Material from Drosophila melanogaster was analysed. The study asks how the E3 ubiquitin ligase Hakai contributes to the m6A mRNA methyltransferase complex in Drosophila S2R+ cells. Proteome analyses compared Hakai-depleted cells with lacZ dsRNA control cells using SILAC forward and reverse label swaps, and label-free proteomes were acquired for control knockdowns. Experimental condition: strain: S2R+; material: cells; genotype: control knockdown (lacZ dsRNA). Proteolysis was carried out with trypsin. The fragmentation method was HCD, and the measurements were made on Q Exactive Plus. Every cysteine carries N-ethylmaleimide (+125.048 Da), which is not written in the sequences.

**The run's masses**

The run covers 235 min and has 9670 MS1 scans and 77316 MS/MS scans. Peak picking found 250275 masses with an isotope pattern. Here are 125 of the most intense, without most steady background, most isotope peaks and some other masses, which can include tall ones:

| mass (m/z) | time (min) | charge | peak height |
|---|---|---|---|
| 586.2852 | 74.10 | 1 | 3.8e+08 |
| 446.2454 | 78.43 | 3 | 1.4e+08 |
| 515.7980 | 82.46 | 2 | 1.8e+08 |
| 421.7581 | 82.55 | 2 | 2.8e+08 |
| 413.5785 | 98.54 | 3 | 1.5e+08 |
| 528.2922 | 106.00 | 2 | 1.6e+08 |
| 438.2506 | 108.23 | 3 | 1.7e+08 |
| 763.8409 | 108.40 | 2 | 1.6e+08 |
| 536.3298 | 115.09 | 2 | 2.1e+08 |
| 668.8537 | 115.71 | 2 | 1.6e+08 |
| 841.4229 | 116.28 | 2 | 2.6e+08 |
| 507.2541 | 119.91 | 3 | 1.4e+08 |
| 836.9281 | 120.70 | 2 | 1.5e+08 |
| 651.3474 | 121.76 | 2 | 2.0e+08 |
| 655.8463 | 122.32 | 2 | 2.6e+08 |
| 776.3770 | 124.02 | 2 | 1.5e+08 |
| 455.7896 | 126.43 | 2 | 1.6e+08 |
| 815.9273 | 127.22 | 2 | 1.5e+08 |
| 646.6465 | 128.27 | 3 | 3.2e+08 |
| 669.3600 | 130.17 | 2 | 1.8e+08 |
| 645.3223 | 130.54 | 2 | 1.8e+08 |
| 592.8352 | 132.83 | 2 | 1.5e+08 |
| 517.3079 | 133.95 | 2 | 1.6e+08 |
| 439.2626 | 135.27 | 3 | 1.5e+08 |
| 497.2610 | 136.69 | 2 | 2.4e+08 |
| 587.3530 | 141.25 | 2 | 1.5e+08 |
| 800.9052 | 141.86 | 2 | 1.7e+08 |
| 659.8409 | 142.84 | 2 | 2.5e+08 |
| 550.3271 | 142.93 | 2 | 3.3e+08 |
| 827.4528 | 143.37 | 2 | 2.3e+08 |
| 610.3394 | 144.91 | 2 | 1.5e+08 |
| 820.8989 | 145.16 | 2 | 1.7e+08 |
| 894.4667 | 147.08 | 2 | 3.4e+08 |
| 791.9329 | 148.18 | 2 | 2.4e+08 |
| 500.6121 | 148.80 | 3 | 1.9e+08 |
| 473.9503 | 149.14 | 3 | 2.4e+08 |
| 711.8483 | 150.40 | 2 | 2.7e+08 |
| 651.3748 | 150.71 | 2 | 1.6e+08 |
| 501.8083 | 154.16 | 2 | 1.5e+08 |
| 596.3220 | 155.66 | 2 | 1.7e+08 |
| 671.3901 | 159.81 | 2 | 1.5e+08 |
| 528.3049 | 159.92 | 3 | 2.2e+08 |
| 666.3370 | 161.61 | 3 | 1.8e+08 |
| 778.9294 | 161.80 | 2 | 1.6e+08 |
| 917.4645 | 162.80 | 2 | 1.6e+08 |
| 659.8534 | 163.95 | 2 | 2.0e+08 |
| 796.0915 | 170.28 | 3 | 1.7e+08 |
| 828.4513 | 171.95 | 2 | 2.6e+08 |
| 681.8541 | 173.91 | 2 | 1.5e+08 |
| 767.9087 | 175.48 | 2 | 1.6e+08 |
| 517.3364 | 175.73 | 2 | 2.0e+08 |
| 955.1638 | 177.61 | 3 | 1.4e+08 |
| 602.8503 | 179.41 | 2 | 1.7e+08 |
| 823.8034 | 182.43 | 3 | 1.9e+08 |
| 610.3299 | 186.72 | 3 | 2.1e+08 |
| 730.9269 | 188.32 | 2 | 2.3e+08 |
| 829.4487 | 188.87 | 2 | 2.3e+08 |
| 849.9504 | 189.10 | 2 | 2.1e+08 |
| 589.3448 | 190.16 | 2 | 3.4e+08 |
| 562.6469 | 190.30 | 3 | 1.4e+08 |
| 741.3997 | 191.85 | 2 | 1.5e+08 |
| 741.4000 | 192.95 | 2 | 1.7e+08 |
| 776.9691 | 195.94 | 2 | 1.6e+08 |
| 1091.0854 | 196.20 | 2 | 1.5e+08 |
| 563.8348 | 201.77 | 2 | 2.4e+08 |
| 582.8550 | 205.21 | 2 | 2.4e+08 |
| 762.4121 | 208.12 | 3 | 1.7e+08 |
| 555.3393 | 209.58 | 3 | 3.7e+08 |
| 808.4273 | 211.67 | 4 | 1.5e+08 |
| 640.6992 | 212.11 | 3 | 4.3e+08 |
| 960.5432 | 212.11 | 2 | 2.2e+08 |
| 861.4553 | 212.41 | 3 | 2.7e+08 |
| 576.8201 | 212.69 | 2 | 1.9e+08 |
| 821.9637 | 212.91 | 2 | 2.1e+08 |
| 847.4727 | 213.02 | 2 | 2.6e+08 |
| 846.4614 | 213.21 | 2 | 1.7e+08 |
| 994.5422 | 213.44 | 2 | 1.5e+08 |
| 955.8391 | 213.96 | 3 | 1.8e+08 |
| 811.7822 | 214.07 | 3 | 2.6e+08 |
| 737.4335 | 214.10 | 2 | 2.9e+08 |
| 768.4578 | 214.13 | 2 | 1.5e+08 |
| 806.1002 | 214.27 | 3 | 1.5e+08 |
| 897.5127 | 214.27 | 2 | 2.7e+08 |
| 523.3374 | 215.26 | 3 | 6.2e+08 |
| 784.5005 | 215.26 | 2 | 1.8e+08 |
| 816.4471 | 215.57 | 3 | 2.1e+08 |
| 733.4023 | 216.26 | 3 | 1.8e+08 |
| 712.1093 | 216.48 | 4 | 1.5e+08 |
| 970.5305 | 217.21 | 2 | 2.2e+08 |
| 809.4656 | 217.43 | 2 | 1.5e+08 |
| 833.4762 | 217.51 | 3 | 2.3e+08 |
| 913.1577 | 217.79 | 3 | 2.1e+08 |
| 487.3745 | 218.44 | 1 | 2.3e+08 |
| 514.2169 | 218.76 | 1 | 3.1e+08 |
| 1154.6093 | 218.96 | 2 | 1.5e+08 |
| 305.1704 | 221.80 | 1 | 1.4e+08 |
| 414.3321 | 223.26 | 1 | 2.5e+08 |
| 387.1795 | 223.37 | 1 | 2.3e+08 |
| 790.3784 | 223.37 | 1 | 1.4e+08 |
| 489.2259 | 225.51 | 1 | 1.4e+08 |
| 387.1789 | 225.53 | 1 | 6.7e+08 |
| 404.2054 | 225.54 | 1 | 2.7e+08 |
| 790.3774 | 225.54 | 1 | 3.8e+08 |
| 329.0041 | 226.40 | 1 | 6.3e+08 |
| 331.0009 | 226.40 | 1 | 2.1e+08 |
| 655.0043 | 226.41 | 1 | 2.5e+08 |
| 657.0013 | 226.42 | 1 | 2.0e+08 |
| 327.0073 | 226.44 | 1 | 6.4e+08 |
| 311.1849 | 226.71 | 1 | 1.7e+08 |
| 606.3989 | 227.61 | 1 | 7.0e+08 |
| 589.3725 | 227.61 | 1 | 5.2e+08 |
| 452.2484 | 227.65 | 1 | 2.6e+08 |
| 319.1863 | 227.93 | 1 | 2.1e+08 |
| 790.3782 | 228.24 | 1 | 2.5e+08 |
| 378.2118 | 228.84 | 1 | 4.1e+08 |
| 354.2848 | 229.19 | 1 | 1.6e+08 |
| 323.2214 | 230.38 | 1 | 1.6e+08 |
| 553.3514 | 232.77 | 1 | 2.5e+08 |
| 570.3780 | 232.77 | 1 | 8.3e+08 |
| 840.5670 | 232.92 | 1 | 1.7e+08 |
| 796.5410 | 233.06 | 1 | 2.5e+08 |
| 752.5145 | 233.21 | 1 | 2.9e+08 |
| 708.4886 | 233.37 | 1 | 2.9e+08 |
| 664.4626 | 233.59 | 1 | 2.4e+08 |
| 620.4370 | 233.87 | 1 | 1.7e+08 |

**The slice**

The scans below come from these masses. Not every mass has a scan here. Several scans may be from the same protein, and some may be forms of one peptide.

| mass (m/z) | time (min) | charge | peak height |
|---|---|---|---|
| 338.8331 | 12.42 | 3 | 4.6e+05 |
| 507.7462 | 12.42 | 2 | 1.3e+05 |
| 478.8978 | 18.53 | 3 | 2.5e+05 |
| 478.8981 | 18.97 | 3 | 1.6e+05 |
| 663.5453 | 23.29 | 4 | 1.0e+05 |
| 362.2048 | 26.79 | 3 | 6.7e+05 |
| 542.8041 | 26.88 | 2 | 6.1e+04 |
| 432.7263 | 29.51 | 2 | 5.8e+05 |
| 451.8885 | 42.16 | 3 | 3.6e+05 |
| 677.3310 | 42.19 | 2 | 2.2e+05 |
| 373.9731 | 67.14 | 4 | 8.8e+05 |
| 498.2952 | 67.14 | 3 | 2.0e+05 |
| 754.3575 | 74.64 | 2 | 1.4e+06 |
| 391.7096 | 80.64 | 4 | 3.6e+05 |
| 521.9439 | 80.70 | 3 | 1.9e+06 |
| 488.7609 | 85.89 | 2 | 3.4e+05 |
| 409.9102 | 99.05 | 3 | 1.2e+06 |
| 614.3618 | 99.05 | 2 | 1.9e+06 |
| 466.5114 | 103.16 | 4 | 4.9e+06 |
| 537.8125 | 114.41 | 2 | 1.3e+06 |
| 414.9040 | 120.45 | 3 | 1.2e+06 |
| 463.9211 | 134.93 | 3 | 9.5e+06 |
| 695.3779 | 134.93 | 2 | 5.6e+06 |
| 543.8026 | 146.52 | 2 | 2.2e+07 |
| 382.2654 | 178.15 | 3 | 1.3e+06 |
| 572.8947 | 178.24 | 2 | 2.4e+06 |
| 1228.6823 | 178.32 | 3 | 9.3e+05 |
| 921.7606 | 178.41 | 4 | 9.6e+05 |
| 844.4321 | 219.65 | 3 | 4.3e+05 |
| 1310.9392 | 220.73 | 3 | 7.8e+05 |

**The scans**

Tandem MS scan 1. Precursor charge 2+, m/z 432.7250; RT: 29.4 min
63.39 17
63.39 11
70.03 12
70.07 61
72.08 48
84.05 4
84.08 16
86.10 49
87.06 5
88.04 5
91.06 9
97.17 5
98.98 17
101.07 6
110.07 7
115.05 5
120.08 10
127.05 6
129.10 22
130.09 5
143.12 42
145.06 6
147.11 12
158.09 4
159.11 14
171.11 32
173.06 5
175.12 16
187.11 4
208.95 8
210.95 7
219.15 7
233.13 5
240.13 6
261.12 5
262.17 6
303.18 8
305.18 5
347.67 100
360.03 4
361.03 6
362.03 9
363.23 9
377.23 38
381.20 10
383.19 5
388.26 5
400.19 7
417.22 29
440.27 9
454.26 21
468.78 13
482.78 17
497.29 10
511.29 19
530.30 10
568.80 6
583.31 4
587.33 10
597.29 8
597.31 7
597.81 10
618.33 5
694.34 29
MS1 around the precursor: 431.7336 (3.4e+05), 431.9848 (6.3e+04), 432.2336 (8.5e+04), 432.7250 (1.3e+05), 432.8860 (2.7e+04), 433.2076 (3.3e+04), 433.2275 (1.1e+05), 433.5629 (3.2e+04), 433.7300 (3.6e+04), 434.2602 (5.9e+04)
Identified fragments: {"147.11": "y1 +K", "305.18": "y3 +AS", "597.29": "y5 +YE", "694.34": "y6 +P", "347.67": "y6^2", "383.19": "y7^2 +A", "171.11": "b2 +VA", "129.10": "y1-H2O", "130.09": "y1-NH3", "143.12": "a2", "70.07": "Imm-P", "72.08": "Imm-V", "84.05": "Imm-E-H2O", "84.08": "Imm-K-NH3"}
Possible identities:
- VAPYEASK - 0.70

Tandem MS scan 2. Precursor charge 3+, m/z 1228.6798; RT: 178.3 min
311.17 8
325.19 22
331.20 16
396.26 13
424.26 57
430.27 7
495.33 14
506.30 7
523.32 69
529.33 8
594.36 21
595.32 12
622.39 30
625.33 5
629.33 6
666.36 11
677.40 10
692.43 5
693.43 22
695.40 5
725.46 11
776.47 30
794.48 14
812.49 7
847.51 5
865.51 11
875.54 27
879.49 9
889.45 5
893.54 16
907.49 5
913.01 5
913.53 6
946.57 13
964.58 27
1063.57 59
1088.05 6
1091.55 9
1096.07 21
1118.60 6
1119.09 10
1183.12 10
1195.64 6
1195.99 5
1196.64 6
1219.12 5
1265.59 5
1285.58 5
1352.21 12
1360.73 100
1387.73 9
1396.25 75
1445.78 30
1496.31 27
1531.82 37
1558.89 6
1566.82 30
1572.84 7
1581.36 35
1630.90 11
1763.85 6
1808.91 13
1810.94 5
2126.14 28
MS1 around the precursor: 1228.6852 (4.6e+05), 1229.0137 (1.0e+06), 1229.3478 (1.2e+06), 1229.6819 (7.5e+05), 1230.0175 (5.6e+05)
Identified fragments: {"331.20": "y3 +SPK", "430.27": "y4 +V", "529.33": "y5 +V", "725.46": "y7 +PV", "812.49": "y8 +S", "2126.14": "y19", "1063.57": "y19^2", "1360.73": "y24^2", "1396.25": "y25^2 +A", "1445.78": "y26^2 +V", "1496.31": "y27^2 +T", "1531.82": "y28^2 +A", "1581.36": "y29^2 +V", "1630.90": "y30^2 +V", "311.17": "b3 +VPN", "424.26": "b4 +L", "523.32": "b5 +V", "622.39": "b6 +V", "693.43": "b7 +A", "794.48": "b8 +T", "893.54": "b9 +V", "964.58": "b10 +A", "1558.89": "b15", "1118.60": "y20-H2O^2", "1119.09": "y20-NH3^2", "1183.12": "y21-NH3^2", "1352.21": "y24-NH3^2", "1387.73": "y25-NH3^2", "1572.84": "y29-NH3^2", "506.30": "b5-NH3", "776.47": "b8-H2O", "875.54": "b9-H2O", "946.57": "b10-H2O", "396.26": "a4", "495.33": "a5", "325.19": "PNL internal", "594.36": "PNLVVA internal", "595.32": "PQLQQ internal"}
Possible identities:
- VPNLVVATVAPQLQQPPLQQHQQQQTSPVVVSPK - 0.90
Probable co-eluting peptide: YTPATINQPDAQYINLTYLQK, charge 2, m/z 1228.13; its peaks: y7 879.49, b8 889.45, y13 1566.82, y15 1808.91

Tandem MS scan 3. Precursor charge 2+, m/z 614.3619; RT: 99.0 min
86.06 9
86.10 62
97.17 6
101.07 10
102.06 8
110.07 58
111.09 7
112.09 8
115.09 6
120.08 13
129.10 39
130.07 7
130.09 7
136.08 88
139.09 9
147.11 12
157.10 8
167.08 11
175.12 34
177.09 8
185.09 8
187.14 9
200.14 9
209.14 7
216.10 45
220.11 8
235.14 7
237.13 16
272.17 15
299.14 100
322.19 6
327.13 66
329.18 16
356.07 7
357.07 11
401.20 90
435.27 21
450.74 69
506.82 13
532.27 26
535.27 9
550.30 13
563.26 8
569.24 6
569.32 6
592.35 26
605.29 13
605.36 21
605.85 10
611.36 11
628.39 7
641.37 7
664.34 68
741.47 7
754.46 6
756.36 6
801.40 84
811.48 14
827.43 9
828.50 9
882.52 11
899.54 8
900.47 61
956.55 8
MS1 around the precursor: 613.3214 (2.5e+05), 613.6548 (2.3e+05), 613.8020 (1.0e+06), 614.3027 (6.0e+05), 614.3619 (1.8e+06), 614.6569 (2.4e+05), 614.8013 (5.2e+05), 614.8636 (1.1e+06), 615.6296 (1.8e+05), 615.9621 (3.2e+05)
Identified fragments: {"175.12": "y1 +R", "272.17": "y2 +P", "628.39": "y5 +SLR", "741.47": "y6 +I", "828.50": "y7 +S", "899.54": "y8 +A", "506.82": "y9^2 +L", "216.10": "b2 +TN", "329.18": "b3 +L", "956.55": "b9", "611.36": "y5-NH3", "811.48": "y7-NH3", "882.52": "y8-NH3", "605.36": "prec-H2O^2", "605.85": "prec-NH3^2", "86.10": "Imm-L/I", "112.09": "Imm-R-NH3"}
Possible identities:
- TNLASISLRPR - 0.99
Probable co-eluting peptide: YYVHNDIFR, charge 2, m/z 613.80; its peaks: y2 322.19, b2 327.13, y3 435.27, y4 550.30, b4 563.26, y5 664.34, y6 801.40, y7 900.47

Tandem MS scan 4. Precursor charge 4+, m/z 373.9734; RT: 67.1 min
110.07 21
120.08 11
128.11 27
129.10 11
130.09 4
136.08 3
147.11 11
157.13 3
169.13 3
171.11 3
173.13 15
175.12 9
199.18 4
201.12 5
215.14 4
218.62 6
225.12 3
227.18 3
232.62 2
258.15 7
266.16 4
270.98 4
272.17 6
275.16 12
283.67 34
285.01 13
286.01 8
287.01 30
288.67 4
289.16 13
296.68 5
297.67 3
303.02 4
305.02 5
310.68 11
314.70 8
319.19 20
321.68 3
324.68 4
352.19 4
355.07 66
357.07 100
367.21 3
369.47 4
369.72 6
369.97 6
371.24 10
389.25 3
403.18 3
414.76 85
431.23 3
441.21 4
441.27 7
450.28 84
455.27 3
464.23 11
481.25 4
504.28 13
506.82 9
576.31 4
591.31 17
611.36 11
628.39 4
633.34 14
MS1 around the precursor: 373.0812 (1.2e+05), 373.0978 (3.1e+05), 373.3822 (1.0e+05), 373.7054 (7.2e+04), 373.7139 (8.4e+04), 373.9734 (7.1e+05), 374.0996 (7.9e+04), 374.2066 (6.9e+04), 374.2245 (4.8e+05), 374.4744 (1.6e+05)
Compared with scan 3, this peptide measures about 265.16 Da heavier. The peaks in common include that scan's y1, y2, y5 and y9^2. Shifted by that mass: scan 3's b2 to 481.25 (b4 here).
Identified fragments: {"175.12": "y1 +R", "272.17": "y2 +P", "628.39": "y5 +SLR", "314.70": "y5^2", "371.24": "y6^2 +I", "414.76": "y7^2 +S", "450.28": "y8^2 +A", "506.82": "y9^2 +L", "266.16": "b2 +HK", "367.21": "b3 +T", "481.25": "b4 +N", "297.67": "b5^2 +L", "441.27": "y8-H2O^2", "464.23": "b4-NH3", "232.62": "b4-NH3^2", "288.67": "b5-H2O^2", "289.16": "b5-NH3^2", "324.68": "b6-NH3^2", "369.47": "prec-H2O^4", "369.72": "prec-NH3^4", "110.07": "Imm-H", "369.97": "prec-NH3^4 iso1"}
Possible identities:
- HKTNLASISLRPR - 0.99

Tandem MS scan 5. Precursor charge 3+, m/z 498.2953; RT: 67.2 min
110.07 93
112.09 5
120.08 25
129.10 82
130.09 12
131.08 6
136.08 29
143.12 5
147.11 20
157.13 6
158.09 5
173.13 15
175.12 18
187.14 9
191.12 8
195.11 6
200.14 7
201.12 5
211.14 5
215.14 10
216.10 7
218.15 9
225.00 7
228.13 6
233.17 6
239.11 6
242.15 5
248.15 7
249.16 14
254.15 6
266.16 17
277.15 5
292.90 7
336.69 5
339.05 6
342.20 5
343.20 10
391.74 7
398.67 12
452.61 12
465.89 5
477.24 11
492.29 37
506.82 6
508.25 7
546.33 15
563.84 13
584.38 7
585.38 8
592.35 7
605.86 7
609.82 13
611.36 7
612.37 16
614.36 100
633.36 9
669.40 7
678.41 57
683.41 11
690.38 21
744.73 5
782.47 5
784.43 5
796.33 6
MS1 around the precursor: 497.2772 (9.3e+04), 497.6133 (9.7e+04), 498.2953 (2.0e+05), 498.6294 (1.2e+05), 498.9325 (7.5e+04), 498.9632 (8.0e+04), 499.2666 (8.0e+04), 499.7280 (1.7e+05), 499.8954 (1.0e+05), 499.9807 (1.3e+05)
The same neutral mass as scan 4, at another charge and at about the same time. Recurring here: that scan's b2, y1 and y9^2.
Identified fragments: {"175.12": "y1 +R", "506.82": "y9^2", "563.84": "y10^2 +N", "614.36": "y11^2 +T", "678.41": "y12^2 +K", "452.61": "y12^3", "266.16": "b2 +HK", "611.36": "b11^2", "158.09": "y1-NH3", "669.40": "y12-H2O^2", "248.15": "b2-H2O", "492.29": "prec-H2O^3", "173.13": "SI-CO internal", "200.14": "NL-CO internal", "201.12": "SI internal", "216.10": "TN internal", "228.13": "NL internal", "110.07": "Imm-H", "112.09": "Imm-R-NH3"}
Possible identities:
- HKTNLASISLRPR - 0.99

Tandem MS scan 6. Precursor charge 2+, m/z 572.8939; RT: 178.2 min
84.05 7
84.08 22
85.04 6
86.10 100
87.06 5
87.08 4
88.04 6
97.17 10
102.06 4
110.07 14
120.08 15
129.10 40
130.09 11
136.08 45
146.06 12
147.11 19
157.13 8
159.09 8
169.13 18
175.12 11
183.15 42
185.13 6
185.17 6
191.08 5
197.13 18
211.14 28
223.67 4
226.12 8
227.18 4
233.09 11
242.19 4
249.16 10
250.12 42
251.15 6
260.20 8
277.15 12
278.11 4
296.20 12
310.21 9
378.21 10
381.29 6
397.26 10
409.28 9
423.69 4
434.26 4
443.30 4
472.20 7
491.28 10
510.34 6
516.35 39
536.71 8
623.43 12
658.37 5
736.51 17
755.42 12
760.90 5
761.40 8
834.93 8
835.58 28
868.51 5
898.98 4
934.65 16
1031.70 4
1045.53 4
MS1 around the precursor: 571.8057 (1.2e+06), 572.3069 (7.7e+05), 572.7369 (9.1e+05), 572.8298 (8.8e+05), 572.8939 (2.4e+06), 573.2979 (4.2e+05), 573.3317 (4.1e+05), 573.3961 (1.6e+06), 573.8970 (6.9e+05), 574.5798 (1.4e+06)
Identified fragments: {"147.11": "y1 +K", "260.20": "y2 +L", "397.26": "y3 +H", "510.34": "y4 +L", "623.43": "y5 +I", "736.51": "y6 +L", "835.58": "y7 +V", "934.65": "y8 +V", "1031.70": "y9 +P", "516.35": "y9^2", "211.14": "b2 +LP", "310.21": "b3 +V", "409.28": "b4 +V", "443.30": "b8^2", "129.10": "y1-H2O", "130.09": "y1-NH3", "242.19": "y2-H2O", "183.15": "a2", "381.29": "a4", "169.13": "PV-CO internal", "197.13": "PV internal", "227.18": "LI internal", "251.15": "LH internal", "296.20": "PVV internal", "84.08": "Imm-K-NH3", "86.10": "Imm-L/I", "110.07": "Imm-H"}
Possible identities:
- LPVVLILHLK - 0.99

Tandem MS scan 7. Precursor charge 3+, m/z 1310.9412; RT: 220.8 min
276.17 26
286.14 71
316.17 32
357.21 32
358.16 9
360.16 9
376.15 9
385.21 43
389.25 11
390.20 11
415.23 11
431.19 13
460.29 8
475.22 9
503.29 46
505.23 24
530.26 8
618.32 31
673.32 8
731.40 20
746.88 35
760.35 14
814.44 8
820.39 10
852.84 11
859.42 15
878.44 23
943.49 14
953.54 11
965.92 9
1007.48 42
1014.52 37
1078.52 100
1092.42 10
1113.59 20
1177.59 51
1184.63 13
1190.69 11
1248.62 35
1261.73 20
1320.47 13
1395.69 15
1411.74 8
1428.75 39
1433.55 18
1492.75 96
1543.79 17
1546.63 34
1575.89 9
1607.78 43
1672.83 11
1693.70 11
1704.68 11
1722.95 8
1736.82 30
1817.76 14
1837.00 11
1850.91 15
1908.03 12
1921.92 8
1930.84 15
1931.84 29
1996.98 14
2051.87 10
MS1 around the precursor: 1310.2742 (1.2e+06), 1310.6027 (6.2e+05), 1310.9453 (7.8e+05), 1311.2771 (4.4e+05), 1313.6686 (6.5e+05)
Identified fragments: no assignments
Possible identities: not identified

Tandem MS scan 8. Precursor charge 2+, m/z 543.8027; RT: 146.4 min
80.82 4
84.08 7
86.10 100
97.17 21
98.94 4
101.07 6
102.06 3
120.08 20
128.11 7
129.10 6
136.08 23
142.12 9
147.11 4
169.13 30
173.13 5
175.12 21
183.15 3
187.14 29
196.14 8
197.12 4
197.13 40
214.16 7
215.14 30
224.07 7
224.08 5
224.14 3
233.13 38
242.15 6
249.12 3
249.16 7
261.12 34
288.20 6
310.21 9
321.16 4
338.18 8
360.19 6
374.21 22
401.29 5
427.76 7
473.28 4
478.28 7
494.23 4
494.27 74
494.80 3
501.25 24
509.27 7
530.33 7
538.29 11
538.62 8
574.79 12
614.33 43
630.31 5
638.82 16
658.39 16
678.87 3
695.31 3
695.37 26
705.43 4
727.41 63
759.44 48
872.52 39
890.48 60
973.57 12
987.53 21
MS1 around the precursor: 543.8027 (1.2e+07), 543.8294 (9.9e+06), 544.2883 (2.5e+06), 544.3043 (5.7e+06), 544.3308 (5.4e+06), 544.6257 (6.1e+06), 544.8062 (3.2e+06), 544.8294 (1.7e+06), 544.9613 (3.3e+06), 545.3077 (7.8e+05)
Identified fragments: {"175.12": "y1 +R", "338.18": "y2 +Y", "501.25": "y3 +Y", "614.33": "y4 +L", "727.41": "y5 +L", "890.48": "y6 +Y", "987.53": "y7 +P", "494.27": "y7^2", "197.13": "b2 +VP", "360.19": "b3 +Y", "473.28": "b4 +L", "321.16": "y2-NH3", "169.13": "a2", "233.13": "PY-CO internal", "261.12": "PY internal", "374.21": "PYL internal", "86.10": "Imm-L/I", "136.08": "Imm-Y"}
Possible identities:
- VPYLLYYR - 0.99
Probable co-eluting peptide: LTLTQELLR, charge 2, m/z 543.83; its peaks: b2 215.14, y2 288.20, y3 401.29, y4 530.33, y5 658.39, y6 759.44, y7 872.52, y8 973.57

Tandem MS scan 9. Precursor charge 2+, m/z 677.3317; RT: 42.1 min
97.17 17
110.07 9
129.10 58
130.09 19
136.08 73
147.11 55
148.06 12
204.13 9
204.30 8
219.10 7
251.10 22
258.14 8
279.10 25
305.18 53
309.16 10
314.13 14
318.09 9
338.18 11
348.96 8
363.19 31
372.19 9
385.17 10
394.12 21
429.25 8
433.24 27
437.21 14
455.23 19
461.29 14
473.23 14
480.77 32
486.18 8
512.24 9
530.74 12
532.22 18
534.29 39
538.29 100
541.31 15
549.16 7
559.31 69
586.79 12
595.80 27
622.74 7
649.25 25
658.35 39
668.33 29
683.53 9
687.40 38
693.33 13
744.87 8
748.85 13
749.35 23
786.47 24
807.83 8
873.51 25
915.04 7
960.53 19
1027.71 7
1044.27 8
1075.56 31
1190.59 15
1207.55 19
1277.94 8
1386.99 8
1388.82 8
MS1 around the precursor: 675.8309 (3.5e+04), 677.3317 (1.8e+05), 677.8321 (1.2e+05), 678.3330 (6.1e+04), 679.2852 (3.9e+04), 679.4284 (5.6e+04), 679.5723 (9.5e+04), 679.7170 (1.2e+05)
Identified fragments: {"147.11": "y1 +K", "363.19": "y3 +SE", "559.31": "y5 +PV", "687.40": "y6 +K", "786.47": "y7 +V", "873.51": "y8 +S", "960.53": "y9 +S", "480.77": "y9^2", "1075.56": "y10 +D", "538.29": "y10^2", "1190.59": "y11 +D", "595.80": "y11^2", "279.10": "b2 +YD", "394.12": "b3 +D", "1207.55": "b11", "129.10": "y1-H2O", "130.09": "y1-NH3", "258.14": "y2-H2O", "586.79": "y11-H2O^2", "649.25": "b6-H2O", "530.74": "b10-H2O^2", "251.10": "a2", "668.33": "prec-H2O^2", "318.09": "DDS internal", "136.08": "Imm-Y"}
Possible identities:
- YDDSSVKPVSEK - 0.99

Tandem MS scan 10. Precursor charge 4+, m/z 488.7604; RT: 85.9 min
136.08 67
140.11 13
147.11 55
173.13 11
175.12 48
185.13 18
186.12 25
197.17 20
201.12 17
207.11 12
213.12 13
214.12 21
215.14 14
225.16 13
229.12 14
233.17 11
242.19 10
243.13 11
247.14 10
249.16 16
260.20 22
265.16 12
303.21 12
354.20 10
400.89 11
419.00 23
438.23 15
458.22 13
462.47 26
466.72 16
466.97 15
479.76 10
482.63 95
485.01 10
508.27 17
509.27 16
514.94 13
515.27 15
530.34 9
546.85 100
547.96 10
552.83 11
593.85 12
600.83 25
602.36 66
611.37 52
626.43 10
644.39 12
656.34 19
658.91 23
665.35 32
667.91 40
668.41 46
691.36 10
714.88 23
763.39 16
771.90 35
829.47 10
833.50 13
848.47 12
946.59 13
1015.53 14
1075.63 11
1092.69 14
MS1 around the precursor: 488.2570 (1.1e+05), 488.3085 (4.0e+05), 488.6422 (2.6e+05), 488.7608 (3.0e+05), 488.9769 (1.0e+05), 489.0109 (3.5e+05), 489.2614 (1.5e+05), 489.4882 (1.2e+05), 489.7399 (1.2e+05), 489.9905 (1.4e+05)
Identified fragments: no assignments
Possible identities: no confident match

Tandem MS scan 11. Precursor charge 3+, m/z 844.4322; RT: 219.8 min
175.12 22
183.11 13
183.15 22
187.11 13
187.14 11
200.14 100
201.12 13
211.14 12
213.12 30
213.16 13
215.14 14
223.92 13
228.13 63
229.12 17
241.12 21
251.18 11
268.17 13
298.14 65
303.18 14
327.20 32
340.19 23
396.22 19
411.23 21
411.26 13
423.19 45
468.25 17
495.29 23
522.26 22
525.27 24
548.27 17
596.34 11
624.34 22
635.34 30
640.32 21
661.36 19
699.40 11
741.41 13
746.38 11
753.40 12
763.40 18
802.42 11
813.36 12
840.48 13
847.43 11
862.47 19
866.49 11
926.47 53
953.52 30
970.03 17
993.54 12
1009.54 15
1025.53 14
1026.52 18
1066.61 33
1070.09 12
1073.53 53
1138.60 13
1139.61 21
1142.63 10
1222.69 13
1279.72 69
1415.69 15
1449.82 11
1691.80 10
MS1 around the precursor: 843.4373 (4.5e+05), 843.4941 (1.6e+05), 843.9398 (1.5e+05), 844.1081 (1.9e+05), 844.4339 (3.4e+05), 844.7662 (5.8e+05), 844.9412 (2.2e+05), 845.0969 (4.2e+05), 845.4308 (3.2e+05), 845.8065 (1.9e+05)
Identified fragments: {"423.19": "y3 +M[+15.9949]EK", "522.26": "y4 +V", "635.34": "y5 +L", "763.40": "y6 +Q", "926.47": "y7 +Y", "1073.53": "y8 +F", "1415.69": "y11 +NDL", "1691.80": "y13 +FE", "228.13": "b2 +NI", "327.20": "b3 +V", "741.41": "b7", "840.48": "b8 +V", "699.40": "y6-CH4SO", "746.38": "y6-NH3", "862.47": "y7-CH4SO", "1009.54": "y8-CH4SO", "396.22": "b4-H2O", "495.29": "b5-H2O", "200.14": "a2"}
Possible identities:
- NIVSVLDVFENDLFYQLVM[+15.9949]EK - 0.99

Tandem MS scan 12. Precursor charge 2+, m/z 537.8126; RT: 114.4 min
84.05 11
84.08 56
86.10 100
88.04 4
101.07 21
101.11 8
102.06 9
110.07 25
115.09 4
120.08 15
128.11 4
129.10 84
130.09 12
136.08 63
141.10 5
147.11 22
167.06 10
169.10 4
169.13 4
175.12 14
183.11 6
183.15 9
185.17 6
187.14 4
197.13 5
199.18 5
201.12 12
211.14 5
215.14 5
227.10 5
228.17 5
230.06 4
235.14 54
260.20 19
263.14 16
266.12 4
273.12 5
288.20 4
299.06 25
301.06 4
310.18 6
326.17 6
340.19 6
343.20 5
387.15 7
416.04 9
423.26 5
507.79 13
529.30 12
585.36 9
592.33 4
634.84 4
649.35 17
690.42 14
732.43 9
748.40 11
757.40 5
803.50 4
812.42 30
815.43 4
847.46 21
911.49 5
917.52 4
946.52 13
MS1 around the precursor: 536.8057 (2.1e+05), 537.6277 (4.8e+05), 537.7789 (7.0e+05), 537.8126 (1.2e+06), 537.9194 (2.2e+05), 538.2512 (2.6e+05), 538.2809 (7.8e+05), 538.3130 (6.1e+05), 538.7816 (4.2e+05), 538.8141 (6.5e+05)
Identified fragments: {"147.11": "y1 +K", "260.20": "y2 +L", "585.36": "y5 +PVE", "732.43": "y6 +F", "847.46": "y7 +D", "946.52": "y8 +V", "228.17": "b2 +KV", "343.20": "b3 +D", "815.43": "b7", "129.10": "y1-H2O", "130.09": "y1-NH3", "211.14": "b2-NH3", "326.17": "b3-NH3", "911.49": "b8-NH3", "101.11": "a1", "529.30": "prec-NH3^2", "84.05": "Imm-E-H2O", "84.08": "Imm-K-NH3", "86.10": "Imm-L/I", "88.04": "Imm-D", "102.06": "Imm-E", "120.08": "Imm-F"}
Possible identities:
- KVDFPVELK - 0.99

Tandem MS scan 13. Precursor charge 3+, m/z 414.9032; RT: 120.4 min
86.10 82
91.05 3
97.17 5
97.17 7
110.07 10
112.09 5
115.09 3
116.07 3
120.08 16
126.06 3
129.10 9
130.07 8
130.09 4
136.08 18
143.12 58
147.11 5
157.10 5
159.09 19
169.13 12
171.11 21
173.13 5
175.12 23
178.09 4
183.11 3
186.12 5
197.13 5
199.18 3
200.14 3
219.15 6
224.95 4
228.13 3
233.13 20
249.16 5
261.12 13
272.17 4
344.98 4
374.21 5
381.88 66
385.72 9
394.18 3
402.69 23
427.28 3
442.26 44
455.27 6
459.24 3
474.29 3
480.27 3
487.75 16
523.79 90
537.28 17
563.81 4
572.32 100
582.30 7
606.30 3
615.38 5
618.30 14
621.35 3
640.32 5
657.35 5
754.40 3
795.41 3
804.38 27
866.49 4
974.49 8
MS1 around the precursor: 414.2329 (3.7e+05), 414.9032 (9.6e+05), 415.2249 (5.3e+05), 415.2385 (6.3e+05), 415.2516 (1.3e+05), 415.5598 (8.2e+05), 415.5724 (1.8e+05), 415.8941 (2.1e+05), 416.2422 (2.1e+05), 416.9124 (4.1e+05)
Against scan 8, the neutral mass is about 156.10 Da heavier. Shared peaks include scan 8's b2 and y1. Moved by the same mass, divided by the ion's charge: scan 8's y3 to 657.35 (y4 here), y7^2 to 572.32 (y8^2 here).
Identified fragments: {"175.12": "y1 +R", "657.35": "y4 +YYR", "385.72": "y5^2 +L", "442.26": "y6^2 +L", "523.79": "y7^2 +Y", "572.32": "y8^2 +P", "381.88": "y8^3", "197.13": "b2 +VP", "640.32": "y4-NH3", "866.49": "y6-NH3", "563.81": "y8-NH3^2", "169.13": "a2", "233.13": "PY-CO internal", "261.12": "PY internal", "374.21": "PYL internal", "86.10": "Imm-L/I", "112.09": "Imm-R-NH3", "136.08": "Imm-Y"}
Possible identities:
- VPYLLYYRR - 0.99

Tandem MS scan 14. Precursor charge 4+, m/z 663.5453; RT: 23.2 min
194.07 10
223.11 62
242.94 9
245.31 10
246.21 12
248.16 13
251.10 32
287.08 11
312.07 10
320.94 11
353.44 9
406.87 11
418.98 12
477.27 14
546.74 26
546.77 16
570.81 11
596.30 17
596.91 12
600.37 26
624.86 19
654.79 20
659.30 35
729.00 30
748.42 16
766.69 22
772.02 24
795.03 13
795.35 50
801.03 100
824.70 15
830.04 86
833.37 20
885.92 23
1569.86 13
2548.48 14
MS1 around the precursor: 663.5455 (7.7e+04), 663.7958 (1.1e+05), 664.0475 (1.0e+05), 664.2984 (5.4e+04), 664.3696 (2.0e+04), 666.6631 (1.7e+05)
Identified fragments: {"248.16": "y2 +TK", "477.27": "y4 +QT", "748.42": "y7 +TGI", "885.92": "y16^2", "729.00": "y19^3 +YNH", "772.02": "y20^3 +E", "801.03": "y21^3 +S", "830.04": "y22^3 +S", "251.10": "b2 +YS", "596.91": "b15^3", "223.11": "a2", "659.30": "prec-NH3^4"}
Possible identities:
- YSSEYNHHHHQHGSSDTGIQTTK - 0.90

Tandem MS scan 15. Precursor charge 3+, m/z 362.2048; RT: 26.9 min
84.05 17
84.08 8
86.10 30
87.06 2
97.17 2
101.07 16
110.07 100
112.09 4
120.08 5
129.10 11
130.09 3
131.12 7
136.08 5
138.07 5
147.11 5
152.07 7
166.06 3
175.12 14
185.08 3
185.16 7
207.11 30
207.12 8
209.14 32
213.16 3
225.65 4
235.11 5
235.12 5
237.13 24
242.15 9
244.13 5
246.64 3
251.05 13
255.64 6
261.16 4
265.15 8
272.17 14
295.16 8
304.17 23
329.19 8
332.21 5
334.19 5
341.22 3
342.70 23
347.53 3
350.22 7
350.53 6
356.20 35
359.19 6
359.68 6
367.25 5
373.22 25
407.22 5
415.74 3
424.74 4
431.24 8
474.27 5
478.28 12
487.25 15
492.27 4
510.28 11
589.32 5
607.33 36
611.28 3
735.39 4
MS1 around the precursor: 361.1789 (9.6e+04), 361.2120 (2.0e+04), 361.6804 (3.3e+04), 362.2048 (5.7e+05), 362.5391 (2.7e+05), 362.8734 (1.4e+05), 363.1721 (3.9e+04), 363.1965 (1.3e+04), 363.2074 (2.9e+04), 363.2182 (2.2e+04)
Identified fragments: {"175.12": "y1 +R", "272.17": "y2 +P", "373.22": "y3 +T", "510.28": "y4 +H", "255.64": "y4^2", "607.33": "y5 +P", "304.17": "y5^2", "735.39": "y6 +Q", "424.74": "y7^2 +L", "474.27": "y8^2 +V", "237.13": "b2 +HV", "350.22": "b3 +L", "478.28": "b4 +Q", "407.22": "b7^2 +PHT", "492.27": "y4-H2O", "246.64": "y4-H2O^2", "589.32": "y5-H2O", "295.16": "y5-H2O^2", "359.19": "y6-H2O^2", "359.68": "y6-NH3^2", "415.74": "y7-H2O^2", "332.21": "b3-H2O", "209.14": "a2", "356.20": "prec-H2O^3", "185.16": "VL-CO internal", "207.12": "PH-CO internal", "213.16": "VL internal", "235.12": "PH internal", "242.15": "LQ internal", "341.22": "VLQ internal", "84.05": "Imm-Q-NH3", "86.10": "Imm-L/I", "101.07": "Imm-Q", "110.07": "Imm-H", "112.09": "Imm-R-NH3"}
Possible identities:
- HVLQPHTPR - 0.99

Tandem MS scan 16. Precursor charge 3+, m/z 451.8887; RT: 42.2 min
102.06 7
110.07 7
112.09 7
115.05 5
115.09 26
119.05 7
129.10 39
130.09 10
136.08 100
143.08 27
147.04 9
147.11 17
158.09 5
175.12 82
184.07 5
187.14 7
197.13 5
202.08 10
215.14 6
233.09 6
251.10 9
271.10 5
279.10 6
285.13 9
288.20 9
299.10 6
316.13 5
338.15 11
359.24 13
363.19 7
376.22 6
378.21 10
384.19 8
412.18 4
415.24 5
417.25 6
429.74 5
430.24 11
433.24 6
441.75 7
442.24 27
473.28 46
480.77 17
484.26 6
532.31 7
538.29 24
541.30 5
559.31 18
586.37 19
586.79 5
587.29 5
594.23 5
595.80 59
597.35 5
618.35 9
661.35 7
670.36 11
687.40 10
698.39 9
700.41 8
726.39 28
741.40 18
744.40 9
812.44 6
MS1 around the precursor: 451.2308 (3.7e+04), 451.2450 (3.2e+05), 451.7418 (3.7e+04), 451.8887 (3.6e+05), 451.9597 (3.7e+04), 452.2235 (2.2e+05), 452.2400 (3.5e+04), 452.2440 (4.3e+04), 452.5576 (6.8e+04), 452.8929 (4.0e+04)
Same neutral mass as scan 9, at another charge and at about the same time. Shared peaks include scan 9's b2, y1, y3, y5, y6, y9^2, y10^2 and y11^2.
Identified fragments: {"147.11": "y1 +K", "363.19": "y3 +SE", "559.31": "y5 +PV", "687.40": "y6 +K", "480.77": "y9^2 +SSV", "538.29": "y10^2 +D", "595.80": "y11^2 +D", "279.10": "b2 +YD", "129.10": "y1-H2O", "130.09": "y1-NH3", "541.30": "y5-H2O", "586.79": "y11-H2O^2", "251.10": "a2", "102.06": "Imm-E", "136.08": "Imm-Y", "587.29": "y11-H2O^2 iso1"}
Possible identities:
- YDDSSVKPVSEK - 0.99
Probable co-eluting peptide: GGSNINAIR, charge 2, m/z 451.25; its peaks: b2 115.05, y1 175.12, b3 202.08, y2 288.20, b4 316.13, y3 359.24, y4 473.28, y5 586.37, y6 700.41

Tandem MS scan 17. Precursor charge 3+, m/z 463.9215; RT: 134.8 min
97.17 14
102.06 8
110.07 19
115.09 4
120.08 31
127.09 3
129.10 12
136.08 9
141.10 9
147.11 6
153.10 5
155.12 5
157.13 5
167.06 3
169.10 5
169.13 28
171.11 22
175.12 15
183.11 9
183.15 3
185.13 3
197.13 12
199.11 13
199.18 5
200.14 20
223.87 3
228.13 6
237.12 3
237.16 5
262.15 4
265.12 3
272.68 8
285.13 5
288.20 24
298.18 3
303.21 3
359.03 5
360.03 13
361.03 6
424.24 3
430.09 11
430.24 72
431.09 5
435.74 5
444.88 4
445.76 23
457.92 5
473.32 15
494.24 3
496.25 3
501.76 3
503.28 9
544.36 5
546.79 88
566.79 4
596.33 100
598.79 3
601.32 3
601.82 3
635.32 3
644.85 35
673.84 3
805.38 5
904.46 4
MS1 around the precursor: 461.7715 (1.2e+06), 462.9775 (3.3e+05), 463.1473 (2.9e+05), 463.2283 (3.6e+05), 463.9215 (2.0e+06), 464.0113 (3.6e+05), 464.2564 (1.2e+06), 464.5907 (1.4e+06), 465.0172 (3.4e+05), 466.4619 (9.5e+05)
Identified fragments: {"175.12": "y1 +R", "288.20": "y2 +L", "445.76": "y7^2", "503.28": "y8^2 +D", "546.79": "y9^2 +S", "596.33": "y10^2 +V", "644.85": "y11^2 +P", "430.24": "y11^3", "199.11": "b2 +TP", "298.18": "b3 +V", "171.11": "a2", "457.92": "prec-H2O^3", "169.13": "PV-CO internal", "197.13": "PV internal", "102.06": "Imm-E", "120.08": "Imm-F"}
Possible identities:
- TPVSDIFRGELR - 0.99

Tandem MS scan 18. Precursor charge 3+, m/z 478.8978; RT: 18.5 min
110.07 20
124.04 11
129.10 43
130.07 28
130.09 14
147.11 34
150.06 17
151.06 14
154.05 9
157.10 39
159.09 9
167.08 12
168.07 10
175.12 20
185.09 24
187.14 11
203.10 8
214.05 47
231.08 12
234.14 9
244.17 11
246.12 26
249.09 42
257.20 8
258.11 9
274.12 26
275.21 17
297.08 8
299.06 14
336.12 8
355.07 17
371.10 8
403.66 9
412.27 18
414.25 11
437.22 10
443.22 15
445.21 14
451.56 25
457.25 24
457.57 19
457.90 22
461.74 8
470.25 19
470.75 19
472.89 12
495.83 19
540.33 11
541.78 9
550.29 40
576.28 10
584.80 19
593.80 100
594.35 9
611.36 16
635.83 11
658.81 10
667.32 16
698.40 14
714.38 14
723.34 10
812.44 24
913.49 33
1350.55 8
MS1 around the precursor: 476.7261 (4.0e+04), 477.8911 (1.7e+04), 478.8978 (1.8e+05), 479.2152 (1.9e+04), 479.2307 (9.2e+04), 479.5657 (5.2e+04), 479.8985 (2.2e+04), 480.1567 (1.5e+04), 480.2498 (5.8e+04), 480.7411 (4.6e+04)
Identified fragments: {"147.11": "y1 +K", "275.21": "y2 +K", "412.27": "y3 +H", "540.33": "y4 +Q", "611.36": "y5 +A", "698.40": "y6 +S", "812.44": "y7 +N", "913.49": "y8 +T", "457.25": "y8^2", "550.29": "y9^2 +W", "593.80": "y10^2 +S", "667.32": "y11^2 +M[+15.9949]", "445.21": "y11^3", "249.09": "b2 +TM[+15.9949]", "336.12": "b3 +S", "129.10": "y1-H2O", "130.09": "y1-NH3", "257.20": "y2-H2O", "541.78": "y9-NH3^2", "584.80": "y10-H2O^2", "658.81": "y11-NH3^2", "185.09": "b2-CH4SO", "231.08": "b2-H2O", "457.57": "prec-CH4SO^3", "472.89": "prec-H2O^3", "246.12": "SW-CO internal", "274.12": "SW internal", "110.07": "Imm-H", "159.09": "Imm-W", "457.90": "prec-CH4SO^3 iso1"}
Possible identities:
- TM[+15.9949]SWTNSAQHKK - 0.99

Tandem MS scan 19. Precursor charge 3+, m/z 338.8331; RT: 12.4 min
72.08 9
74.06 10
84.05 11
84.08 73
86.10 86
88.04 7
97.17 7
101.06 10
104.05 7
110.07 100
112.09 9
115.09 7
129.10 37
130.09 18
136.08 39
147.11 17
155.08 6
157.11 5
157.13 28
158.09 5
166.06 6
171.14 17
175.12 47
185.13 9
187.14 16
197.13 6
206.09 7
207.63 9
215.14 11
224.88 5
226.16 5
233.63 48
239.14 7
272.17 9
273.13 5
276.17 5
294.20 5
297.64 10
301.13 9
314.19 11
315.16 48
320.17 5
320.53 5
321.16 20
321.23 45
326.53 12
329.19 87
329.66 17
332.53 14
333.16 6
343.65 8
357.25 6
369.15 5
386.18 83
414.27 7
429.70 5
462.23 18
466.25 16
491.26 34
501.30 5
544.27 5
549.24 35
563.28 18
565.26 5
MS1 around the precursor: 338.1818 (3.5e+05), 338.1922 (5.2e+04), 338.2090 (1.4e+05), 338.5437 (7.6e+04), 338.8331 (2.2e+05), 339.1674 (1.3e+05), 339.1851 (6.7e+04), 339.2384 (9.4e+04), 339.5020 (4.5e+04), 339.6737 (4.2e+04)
Identified fragments: {"175.12": "y1 +R", "272.17": "y2 +P", "329.19": "y3 +G", "466.25": "y4 +H", "233.63": "y4^2", "315.16": "y5^2 +Y", "429.70": "y7^2 +ND", "386.18": "b3 +RND", "549.24": "b4 +Y", "343.65": "b5^2 +H", "157.11": "y1-H2O", "158.09": "y1-NH3", "369.15": "b3-NH3", "333.16": "prec-NH3^3", "155.08": "GP internal", "273.13": "YH-CO internal", "301.13": "YH internal", "88.04": "Imm-D", "110.07": "Imm-H", "112.09": "Imm-R-NH3", "136.08": "Imm-Y"}
Possible identities:
- RNDYHGPR - 0.99

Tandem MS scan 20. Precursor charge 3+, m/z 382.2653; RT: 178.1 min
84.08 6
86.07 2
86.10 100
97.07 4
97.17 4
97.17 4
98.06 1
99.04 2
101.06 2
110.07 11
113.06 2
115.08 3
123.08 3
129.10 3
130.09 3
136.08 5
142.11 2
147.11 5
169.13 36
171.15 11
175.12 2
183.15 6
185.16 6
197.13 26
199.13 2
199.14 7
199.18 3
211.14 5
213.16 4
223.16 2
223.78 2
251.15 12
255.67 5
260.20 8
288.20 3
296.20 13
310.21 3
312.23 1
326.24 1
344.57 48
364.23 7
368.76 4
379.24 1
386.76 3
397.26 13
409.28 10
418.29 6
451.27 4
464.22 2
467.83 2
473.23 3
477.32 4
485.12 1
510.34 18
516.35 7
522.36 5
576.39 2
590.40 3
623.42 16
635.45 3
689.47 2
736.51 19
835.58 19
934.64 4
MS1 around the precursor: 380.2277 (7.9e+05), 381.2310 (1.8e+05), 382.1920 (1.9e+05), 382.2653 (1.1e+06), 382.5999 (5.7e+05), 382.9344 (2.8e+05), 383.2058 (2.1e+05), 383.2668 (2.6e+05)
The same neutral mass as scan 6, at another charge and at about the same time. Recurring here: scan 6's y2, y3, y4, y5, y6, y7, y8 and y9^2.
Identified fragments: {"147.11": "y1 +K", "260.20": "y2 +L", "397.26": "y3 +H", "199.13": "y3^2", "510.34": "y4 +L", "255.67": "y4^2", "623.42": "y5 +I", "736.51": "y6 +L", "368.76": "y6^2", "835.58": "y7 +V", "418.29": "y7^2", "934.64": "y8 +V", "467.83": "y8^2", "516.35": "y9^2 +P", "344.57": "y9^3", "211.14": "b2 +LP", "310.21": "b3 +V", "409.28": "b4 +V", "522.36": "b5 +L", "635.45": "b6 +I", "129.10": "y1-H2O", "130.09": "y1-NH3", "379.24": "y3-H2O", "183.15": "a2", "169.13": "PV-CO internal", "171.15": "VV-CO internal", "185.16": "VL-CO internal", "197.13": "PV internal", "199.14": "VV internal", "213.16": "VL internal", "223.16": "LH-CO internal", "251.15": "LH internal", "296.20": "PVV internal", "312.23": "VVL internal", "326.24": "VLI internal", "364.23": "ILH internal", "477.32": "LILH internal", "84.08": "Imm-K-NH3", "86.10": "Imm-L/I", "110.07": "Imm-H"}
Possible identities:
- LPVVLILHLK - 0.99

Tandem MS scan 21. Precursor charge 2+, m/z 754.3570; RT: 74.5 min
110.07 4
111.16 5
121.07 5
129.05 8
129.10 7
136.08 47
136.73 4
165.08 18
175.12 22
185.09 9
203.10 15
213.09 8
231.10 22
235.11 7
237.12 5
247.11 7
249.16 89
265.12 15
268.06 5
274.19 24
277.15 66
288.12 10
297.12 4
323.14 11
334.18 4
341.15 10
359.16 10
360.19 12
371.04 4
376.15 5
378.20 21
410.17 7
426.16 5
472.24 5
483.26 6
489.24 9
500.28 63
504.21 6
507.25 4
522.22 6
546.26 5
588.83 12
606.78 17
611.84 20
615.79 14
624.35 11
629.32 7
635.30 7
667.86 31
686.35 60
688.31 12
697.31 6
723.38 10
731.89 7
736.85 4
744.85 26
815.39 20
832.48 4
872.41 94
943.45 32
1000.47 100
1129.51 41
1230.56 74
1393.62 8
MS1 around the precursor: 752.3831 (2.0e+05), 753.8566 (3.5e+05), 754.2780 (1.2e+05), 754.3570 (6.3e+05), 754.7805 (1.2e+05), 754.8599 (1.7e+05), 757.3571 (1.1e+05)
Identified fragments: no assignments
Possible identities: no reliable match

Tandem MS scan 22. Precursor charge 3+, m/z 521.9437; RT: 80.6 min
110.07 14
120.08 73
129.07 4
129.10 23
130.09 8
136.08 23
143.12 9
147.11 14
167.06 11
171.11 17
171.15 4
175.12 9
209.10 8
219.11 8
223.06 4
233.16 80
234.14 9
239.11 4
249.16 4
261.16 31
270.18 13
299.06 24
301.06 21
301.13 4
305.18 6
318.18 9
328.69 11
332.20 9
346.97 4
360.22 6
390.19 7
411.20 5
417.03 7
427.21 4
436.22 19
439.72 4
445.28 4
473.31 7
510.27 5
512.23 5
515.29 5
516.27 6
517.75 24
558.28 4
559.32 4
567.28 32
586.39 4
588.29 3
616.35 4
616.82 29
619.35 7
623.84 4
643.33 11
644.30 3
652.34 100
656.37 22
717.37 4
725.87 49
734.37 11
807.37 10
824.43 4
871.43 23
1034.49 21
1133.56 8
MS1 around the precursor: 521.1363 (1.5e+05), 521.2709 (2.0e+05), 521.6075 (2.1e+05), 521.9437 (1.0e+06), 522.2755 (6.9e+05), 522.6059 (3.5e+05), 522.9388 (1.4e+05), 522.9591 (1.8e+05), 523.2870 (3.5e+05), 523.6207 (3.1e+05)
Identified fragments: {"147.11": "y1 +K", "234.14": "y2 +S", "305.18": "y3 +A", "619.35": "y6 +GKE", "734.37": "y7 +D", "871.43": "y8 +H", "436.22": "y8^2", "1034.49": "y9 +Y", "517.75": "y9^2", "1133.56": "y10 +V", "567.28": "y10^2", "616.82": "y11^2 +V", "652.34": "y12^2 +A", "725.87": "y13^2 +F", "261.16": "b2 +LF", "332.20": "b3 +A", "129.10": "y1-H2O", "130.09": "y1-NH3", "209.10": "y4-NH3^2", "427.21": "y8-H2O^2", "558.28": "y10-H2O^2", "643.33": "y12-H2O^2", "233.16": "a2", "516.27": "prec-NH3^3", "143.12": "AV-CO internal", "171.11": "AV internal", "219.11": "FA internal", "270.18": "AVV internal", "301.13": "YH internal", "318.18": "FAV internal", "110.07": "Imm-H", "120.08": "Imm-F", "136.08": "Imm-Y"}
Possible identities:
- LFAVVYHDGKEASK - 0.99

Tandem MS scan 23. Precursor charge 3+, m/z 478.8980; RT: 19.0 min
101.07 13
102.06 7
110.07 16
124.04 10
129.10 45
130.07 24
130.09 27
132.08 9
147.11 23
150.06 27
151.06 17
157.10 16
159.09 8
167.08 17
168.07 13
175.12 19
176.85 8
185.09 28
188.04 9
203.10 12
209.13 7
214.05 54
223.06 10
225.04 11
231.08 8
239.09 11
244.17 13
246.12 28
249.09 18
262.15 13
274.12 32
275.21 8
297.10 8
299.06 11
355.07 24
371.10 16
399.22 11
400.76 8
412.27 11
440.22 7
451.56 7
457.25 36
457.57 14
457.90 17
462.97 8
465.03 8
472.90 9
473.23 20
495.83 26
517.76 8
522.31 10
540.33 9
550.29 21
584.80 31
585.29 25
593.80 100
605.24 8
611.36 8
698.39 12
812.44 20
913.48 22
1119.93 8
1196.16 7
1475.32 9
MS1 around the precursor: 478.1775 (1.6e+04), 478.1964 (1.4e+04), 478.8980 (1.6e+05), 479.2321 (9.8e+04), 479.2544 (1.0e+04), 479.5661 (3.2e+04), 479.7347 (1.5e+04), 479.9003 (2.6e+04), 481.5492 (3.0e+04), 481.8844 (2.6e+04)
The same precursor as scan 18 and at about the same time. The peaks in common include that scan's y4, y5, y6, y7, y8, y8^2, y9^2 and y10^2.
Identified fragments: {"147.11": "y1 +K", "275.21": "y2 +K", "412.27": "y3 +H", "540.33": "y4 +Q", "611.36": "y5 +A", "698.39": "y6 +S", "812.44": "y7 +N", "913.48": "y8 +T", "457.25": "y8^2", "550.29": "y9^2 +W", "593.80": "y10^2 +S", "249.09": "b2 +TM[+15.9949]", "129.10": "y1-H2O", "130.09": "y1-NH3", "522.31": "y4-H2O", "262.15": "y4-NH3^2", "584.80": "y10-H2O^2", "585.29": "y10-NH3^2", "185.09": "b2-CH4SO", "231.08": "b2-H2O", "605.24": "b5-H2O", "457.57": "prec-CH4SO^3", "472.90": "prec-H2O^3", "246.12": "SW-CO internal", "274.12": "SW internal", "101.07": "Imm-Q", "110.07": "Imm-H", "159.09": "Imm-W", "457.90": "prec-CH4SO^3 iso1"}
Possible identities:
- TM[+15.9949]SWTNSAQHKK - 0.99

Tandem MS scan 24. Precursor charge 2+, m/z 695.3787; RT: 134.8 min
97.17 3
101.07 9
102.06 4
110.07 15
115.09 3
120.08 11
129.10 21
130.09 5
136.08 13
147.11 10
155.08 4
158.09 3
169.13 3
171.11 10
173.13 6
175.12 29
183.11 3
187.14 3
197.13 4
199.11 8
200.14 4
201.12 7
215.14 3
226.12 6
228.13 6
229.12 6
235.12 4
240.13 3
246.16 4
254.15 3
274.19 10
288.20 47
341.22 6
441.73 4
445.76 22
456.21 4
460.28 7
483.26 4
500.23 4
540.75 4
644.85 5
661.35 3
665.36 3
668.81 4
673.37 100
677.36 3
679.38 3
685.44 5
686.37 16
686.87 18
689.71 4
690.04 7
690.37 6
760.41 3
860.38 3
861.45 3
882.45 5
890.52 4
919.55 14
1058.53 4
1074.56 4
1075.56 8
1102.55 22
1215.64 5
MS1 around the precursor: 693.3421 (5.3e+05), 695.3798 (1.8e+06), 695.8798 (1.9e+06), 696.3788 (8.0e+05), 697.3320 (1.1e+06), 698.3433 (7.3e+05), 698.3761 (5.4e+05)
The same neutral mass as scan 17, in a different charge state and at about the same time. Shared peaks include that scan's b2, y1, y2, y7^2 and y11^2.
Identified fragments: {"175.12": "y1 +R", "288.20": "y2 +L", "890.52": "y7", "445.76": "y7^2", "644.85": "y11^2", "199.11": "b2 +TP", "500.23": "b5 +VSD", "1102.55": "b10", "1215.64": "b11 +L", "158.09": "y1-NH3", "760.41": "y6-NH3", "1074.56": "y9-H2O", "1075.56": "y9-NH3", "171.11": "a2", "686.37": "prec-H2O^2", "686.87": "prec-NH3^2", "102.06": "Imm-E", "120.08": "Imm-F"}
Possible identities:
- TPVSDIFRGELR - 0.90

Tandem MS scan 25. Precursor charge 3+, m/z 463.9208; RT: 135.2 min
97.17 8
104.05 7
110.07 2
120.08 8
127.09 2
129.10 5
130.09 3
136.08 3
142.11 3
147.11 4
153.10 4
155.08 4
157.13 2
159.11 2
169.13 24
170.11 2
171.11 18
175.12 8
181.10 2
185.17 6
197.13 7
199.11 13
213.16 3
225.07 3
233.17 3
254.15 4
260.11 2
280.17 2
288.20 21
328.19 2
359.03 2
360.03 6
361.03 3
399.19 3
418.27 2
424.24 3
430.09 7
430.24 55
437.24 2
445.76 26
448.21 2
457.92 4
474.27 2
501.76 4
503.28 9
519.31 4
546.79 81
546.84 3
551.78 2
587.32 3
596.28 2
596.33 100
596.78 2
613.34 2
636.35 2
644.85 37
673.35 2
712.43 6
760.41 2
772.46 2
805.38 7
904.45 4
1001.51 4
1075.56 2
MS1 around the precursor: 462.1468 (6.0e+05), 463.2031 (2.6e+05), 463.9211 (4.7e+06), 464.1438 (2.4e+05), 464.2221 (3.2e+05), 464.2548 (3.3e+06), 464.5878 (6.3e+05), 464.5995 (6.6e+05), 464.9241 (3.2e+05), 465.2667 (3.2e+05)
The same precursor as scan 17 and at about the same time. Recurring here: that scan's y1, y2, y7^2, y8^2, y9^2, y10^2, y11^2 and y11^3.
Identified fragments: {"175.12": "y1 +R", "288.20": "y2 +L", "474.27": "y4 +GE", "445.76": "y7^2 +IFR", "503.28": "y8^2 +D", "546.79": "y9^2 +S", "596.33": "y10^2 +V", "644.85": "y11^2 +P", "430.24": "y11^3", "199.11": "b2 +TP", "551.78": "b10^2", "613.34": "y5-NH3", "760.41": "y6-NH3", "1075.56": "y9-NH3", "587.32": "y10-H2O^2", "636.35": "y11-NH3^2", "181.10": "b2-H2O", "280.17": "b3-H2O", "171.11": "a2", "457.92": "prec-H2O^3", "169.13": "PV-CO internal", "197.13": "PV internal", "399.19": "PVSD internal", "120.08": "Imm-F"}
Possible identities:
- TPVSDIFRGELR - 0.99

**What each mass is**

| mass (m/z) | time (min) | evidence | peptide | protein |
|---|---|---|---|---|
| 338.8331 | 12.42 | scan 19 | RNDYHGPR | Usp10 |
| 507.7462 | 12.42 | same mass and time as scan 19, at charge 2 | RNDYHGPR | Usp10 |
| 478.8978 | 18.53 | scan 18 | TM[+15.9949]SWTNSAQHKK | Usp10 |
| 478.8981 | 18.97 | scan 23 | TM[+15.9949]SWTNSAQHKK | Usp10 |
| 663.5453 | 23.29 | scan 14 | YSSEYNHHHHQHGSSDTGIQTTK | Usp10 |
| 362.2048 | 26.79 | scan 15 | HVLQPHTPR | Usp10 |
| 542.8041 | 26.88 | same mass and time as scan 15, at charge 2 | HVLQPHTPR | Usp10 |
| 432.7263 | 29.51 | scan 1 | VAPYEASK (uncertain) | Usp10, if the peptide is right |
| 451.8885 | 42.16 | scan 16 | YDDSSVKPVSEK | Usp10 |
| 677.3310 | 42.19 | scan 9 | YDDSSVKPVSEK | Usp10 |
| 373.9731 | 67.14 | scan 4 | HKTNLASISLRPR | Usp10 |
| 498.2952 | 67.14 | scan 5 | HKTNLASISLRPR | Usp10 |
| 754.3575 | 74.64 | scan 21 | unknown | - |
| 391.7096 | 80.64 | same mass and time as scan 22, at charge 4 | LFAVVYHDGKEASK | Usp10 |
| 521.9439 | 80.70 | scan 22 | LFAVVYHDGKEASK | Usp10 |
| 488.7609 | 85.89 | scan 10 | unknown | - |
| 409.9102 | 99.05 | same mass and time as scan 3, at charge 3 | TNLASISLRPR | Usp10 |
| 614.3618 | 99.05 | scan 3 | TNLASISLRPR | Usp10 |
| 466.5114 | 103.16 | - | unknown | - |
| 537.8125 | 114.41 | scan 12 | KVDFPVELK | Usp10 |
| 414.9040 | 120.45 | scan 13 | VPYLLYYRR | Usp10 |
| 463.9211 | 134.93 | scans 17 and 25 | TPVSDIFRGELR | Usp10 |
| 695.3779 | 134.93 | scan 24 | TPVSDIFRGELR | Usp10 |
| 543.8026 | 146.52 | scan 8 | VPYLLYYR | Usp10 |
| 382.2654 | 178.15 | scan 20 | LPVVLILHLK | Usp10 |
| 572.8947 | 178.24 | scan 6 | LPVVLILHLK | Usp10 |
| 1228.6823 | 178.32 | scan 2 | VPNLVVATVAPQLQQPPLQQHQQQQTSPVVVSPK | Usp10 |
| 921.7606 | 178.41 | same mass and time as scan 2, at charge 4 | VPNLVVATVAPQLQQPPLQQHQQQQTSPVVVSPK | Usp10 |
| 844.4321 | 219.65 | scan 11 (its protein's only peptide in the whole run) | NIVSVLDVFENDLFYQLVM[+15.9949]EK | Pask (rests on one peptide) |
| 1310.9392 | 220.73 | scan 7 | unknown | - |

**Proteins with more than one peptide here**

- Scans 2, 3, 4, 5, 6, 8, 9, 12, 13, 14, 15, 16, 17, 18, 19, 20, 22, 23, 24 and 25: 14 peptides of ubiquitinyl hydrolase 1 (Usp10, Q9W0L7). These scans cover residues 199-206, 611-644, 697-731, 1098-1110, 1292-1303, 1369-1378, 1393-1401, 1421-1434 and 1452-1481 of its 1517 residues. Scan 1 may belong here too.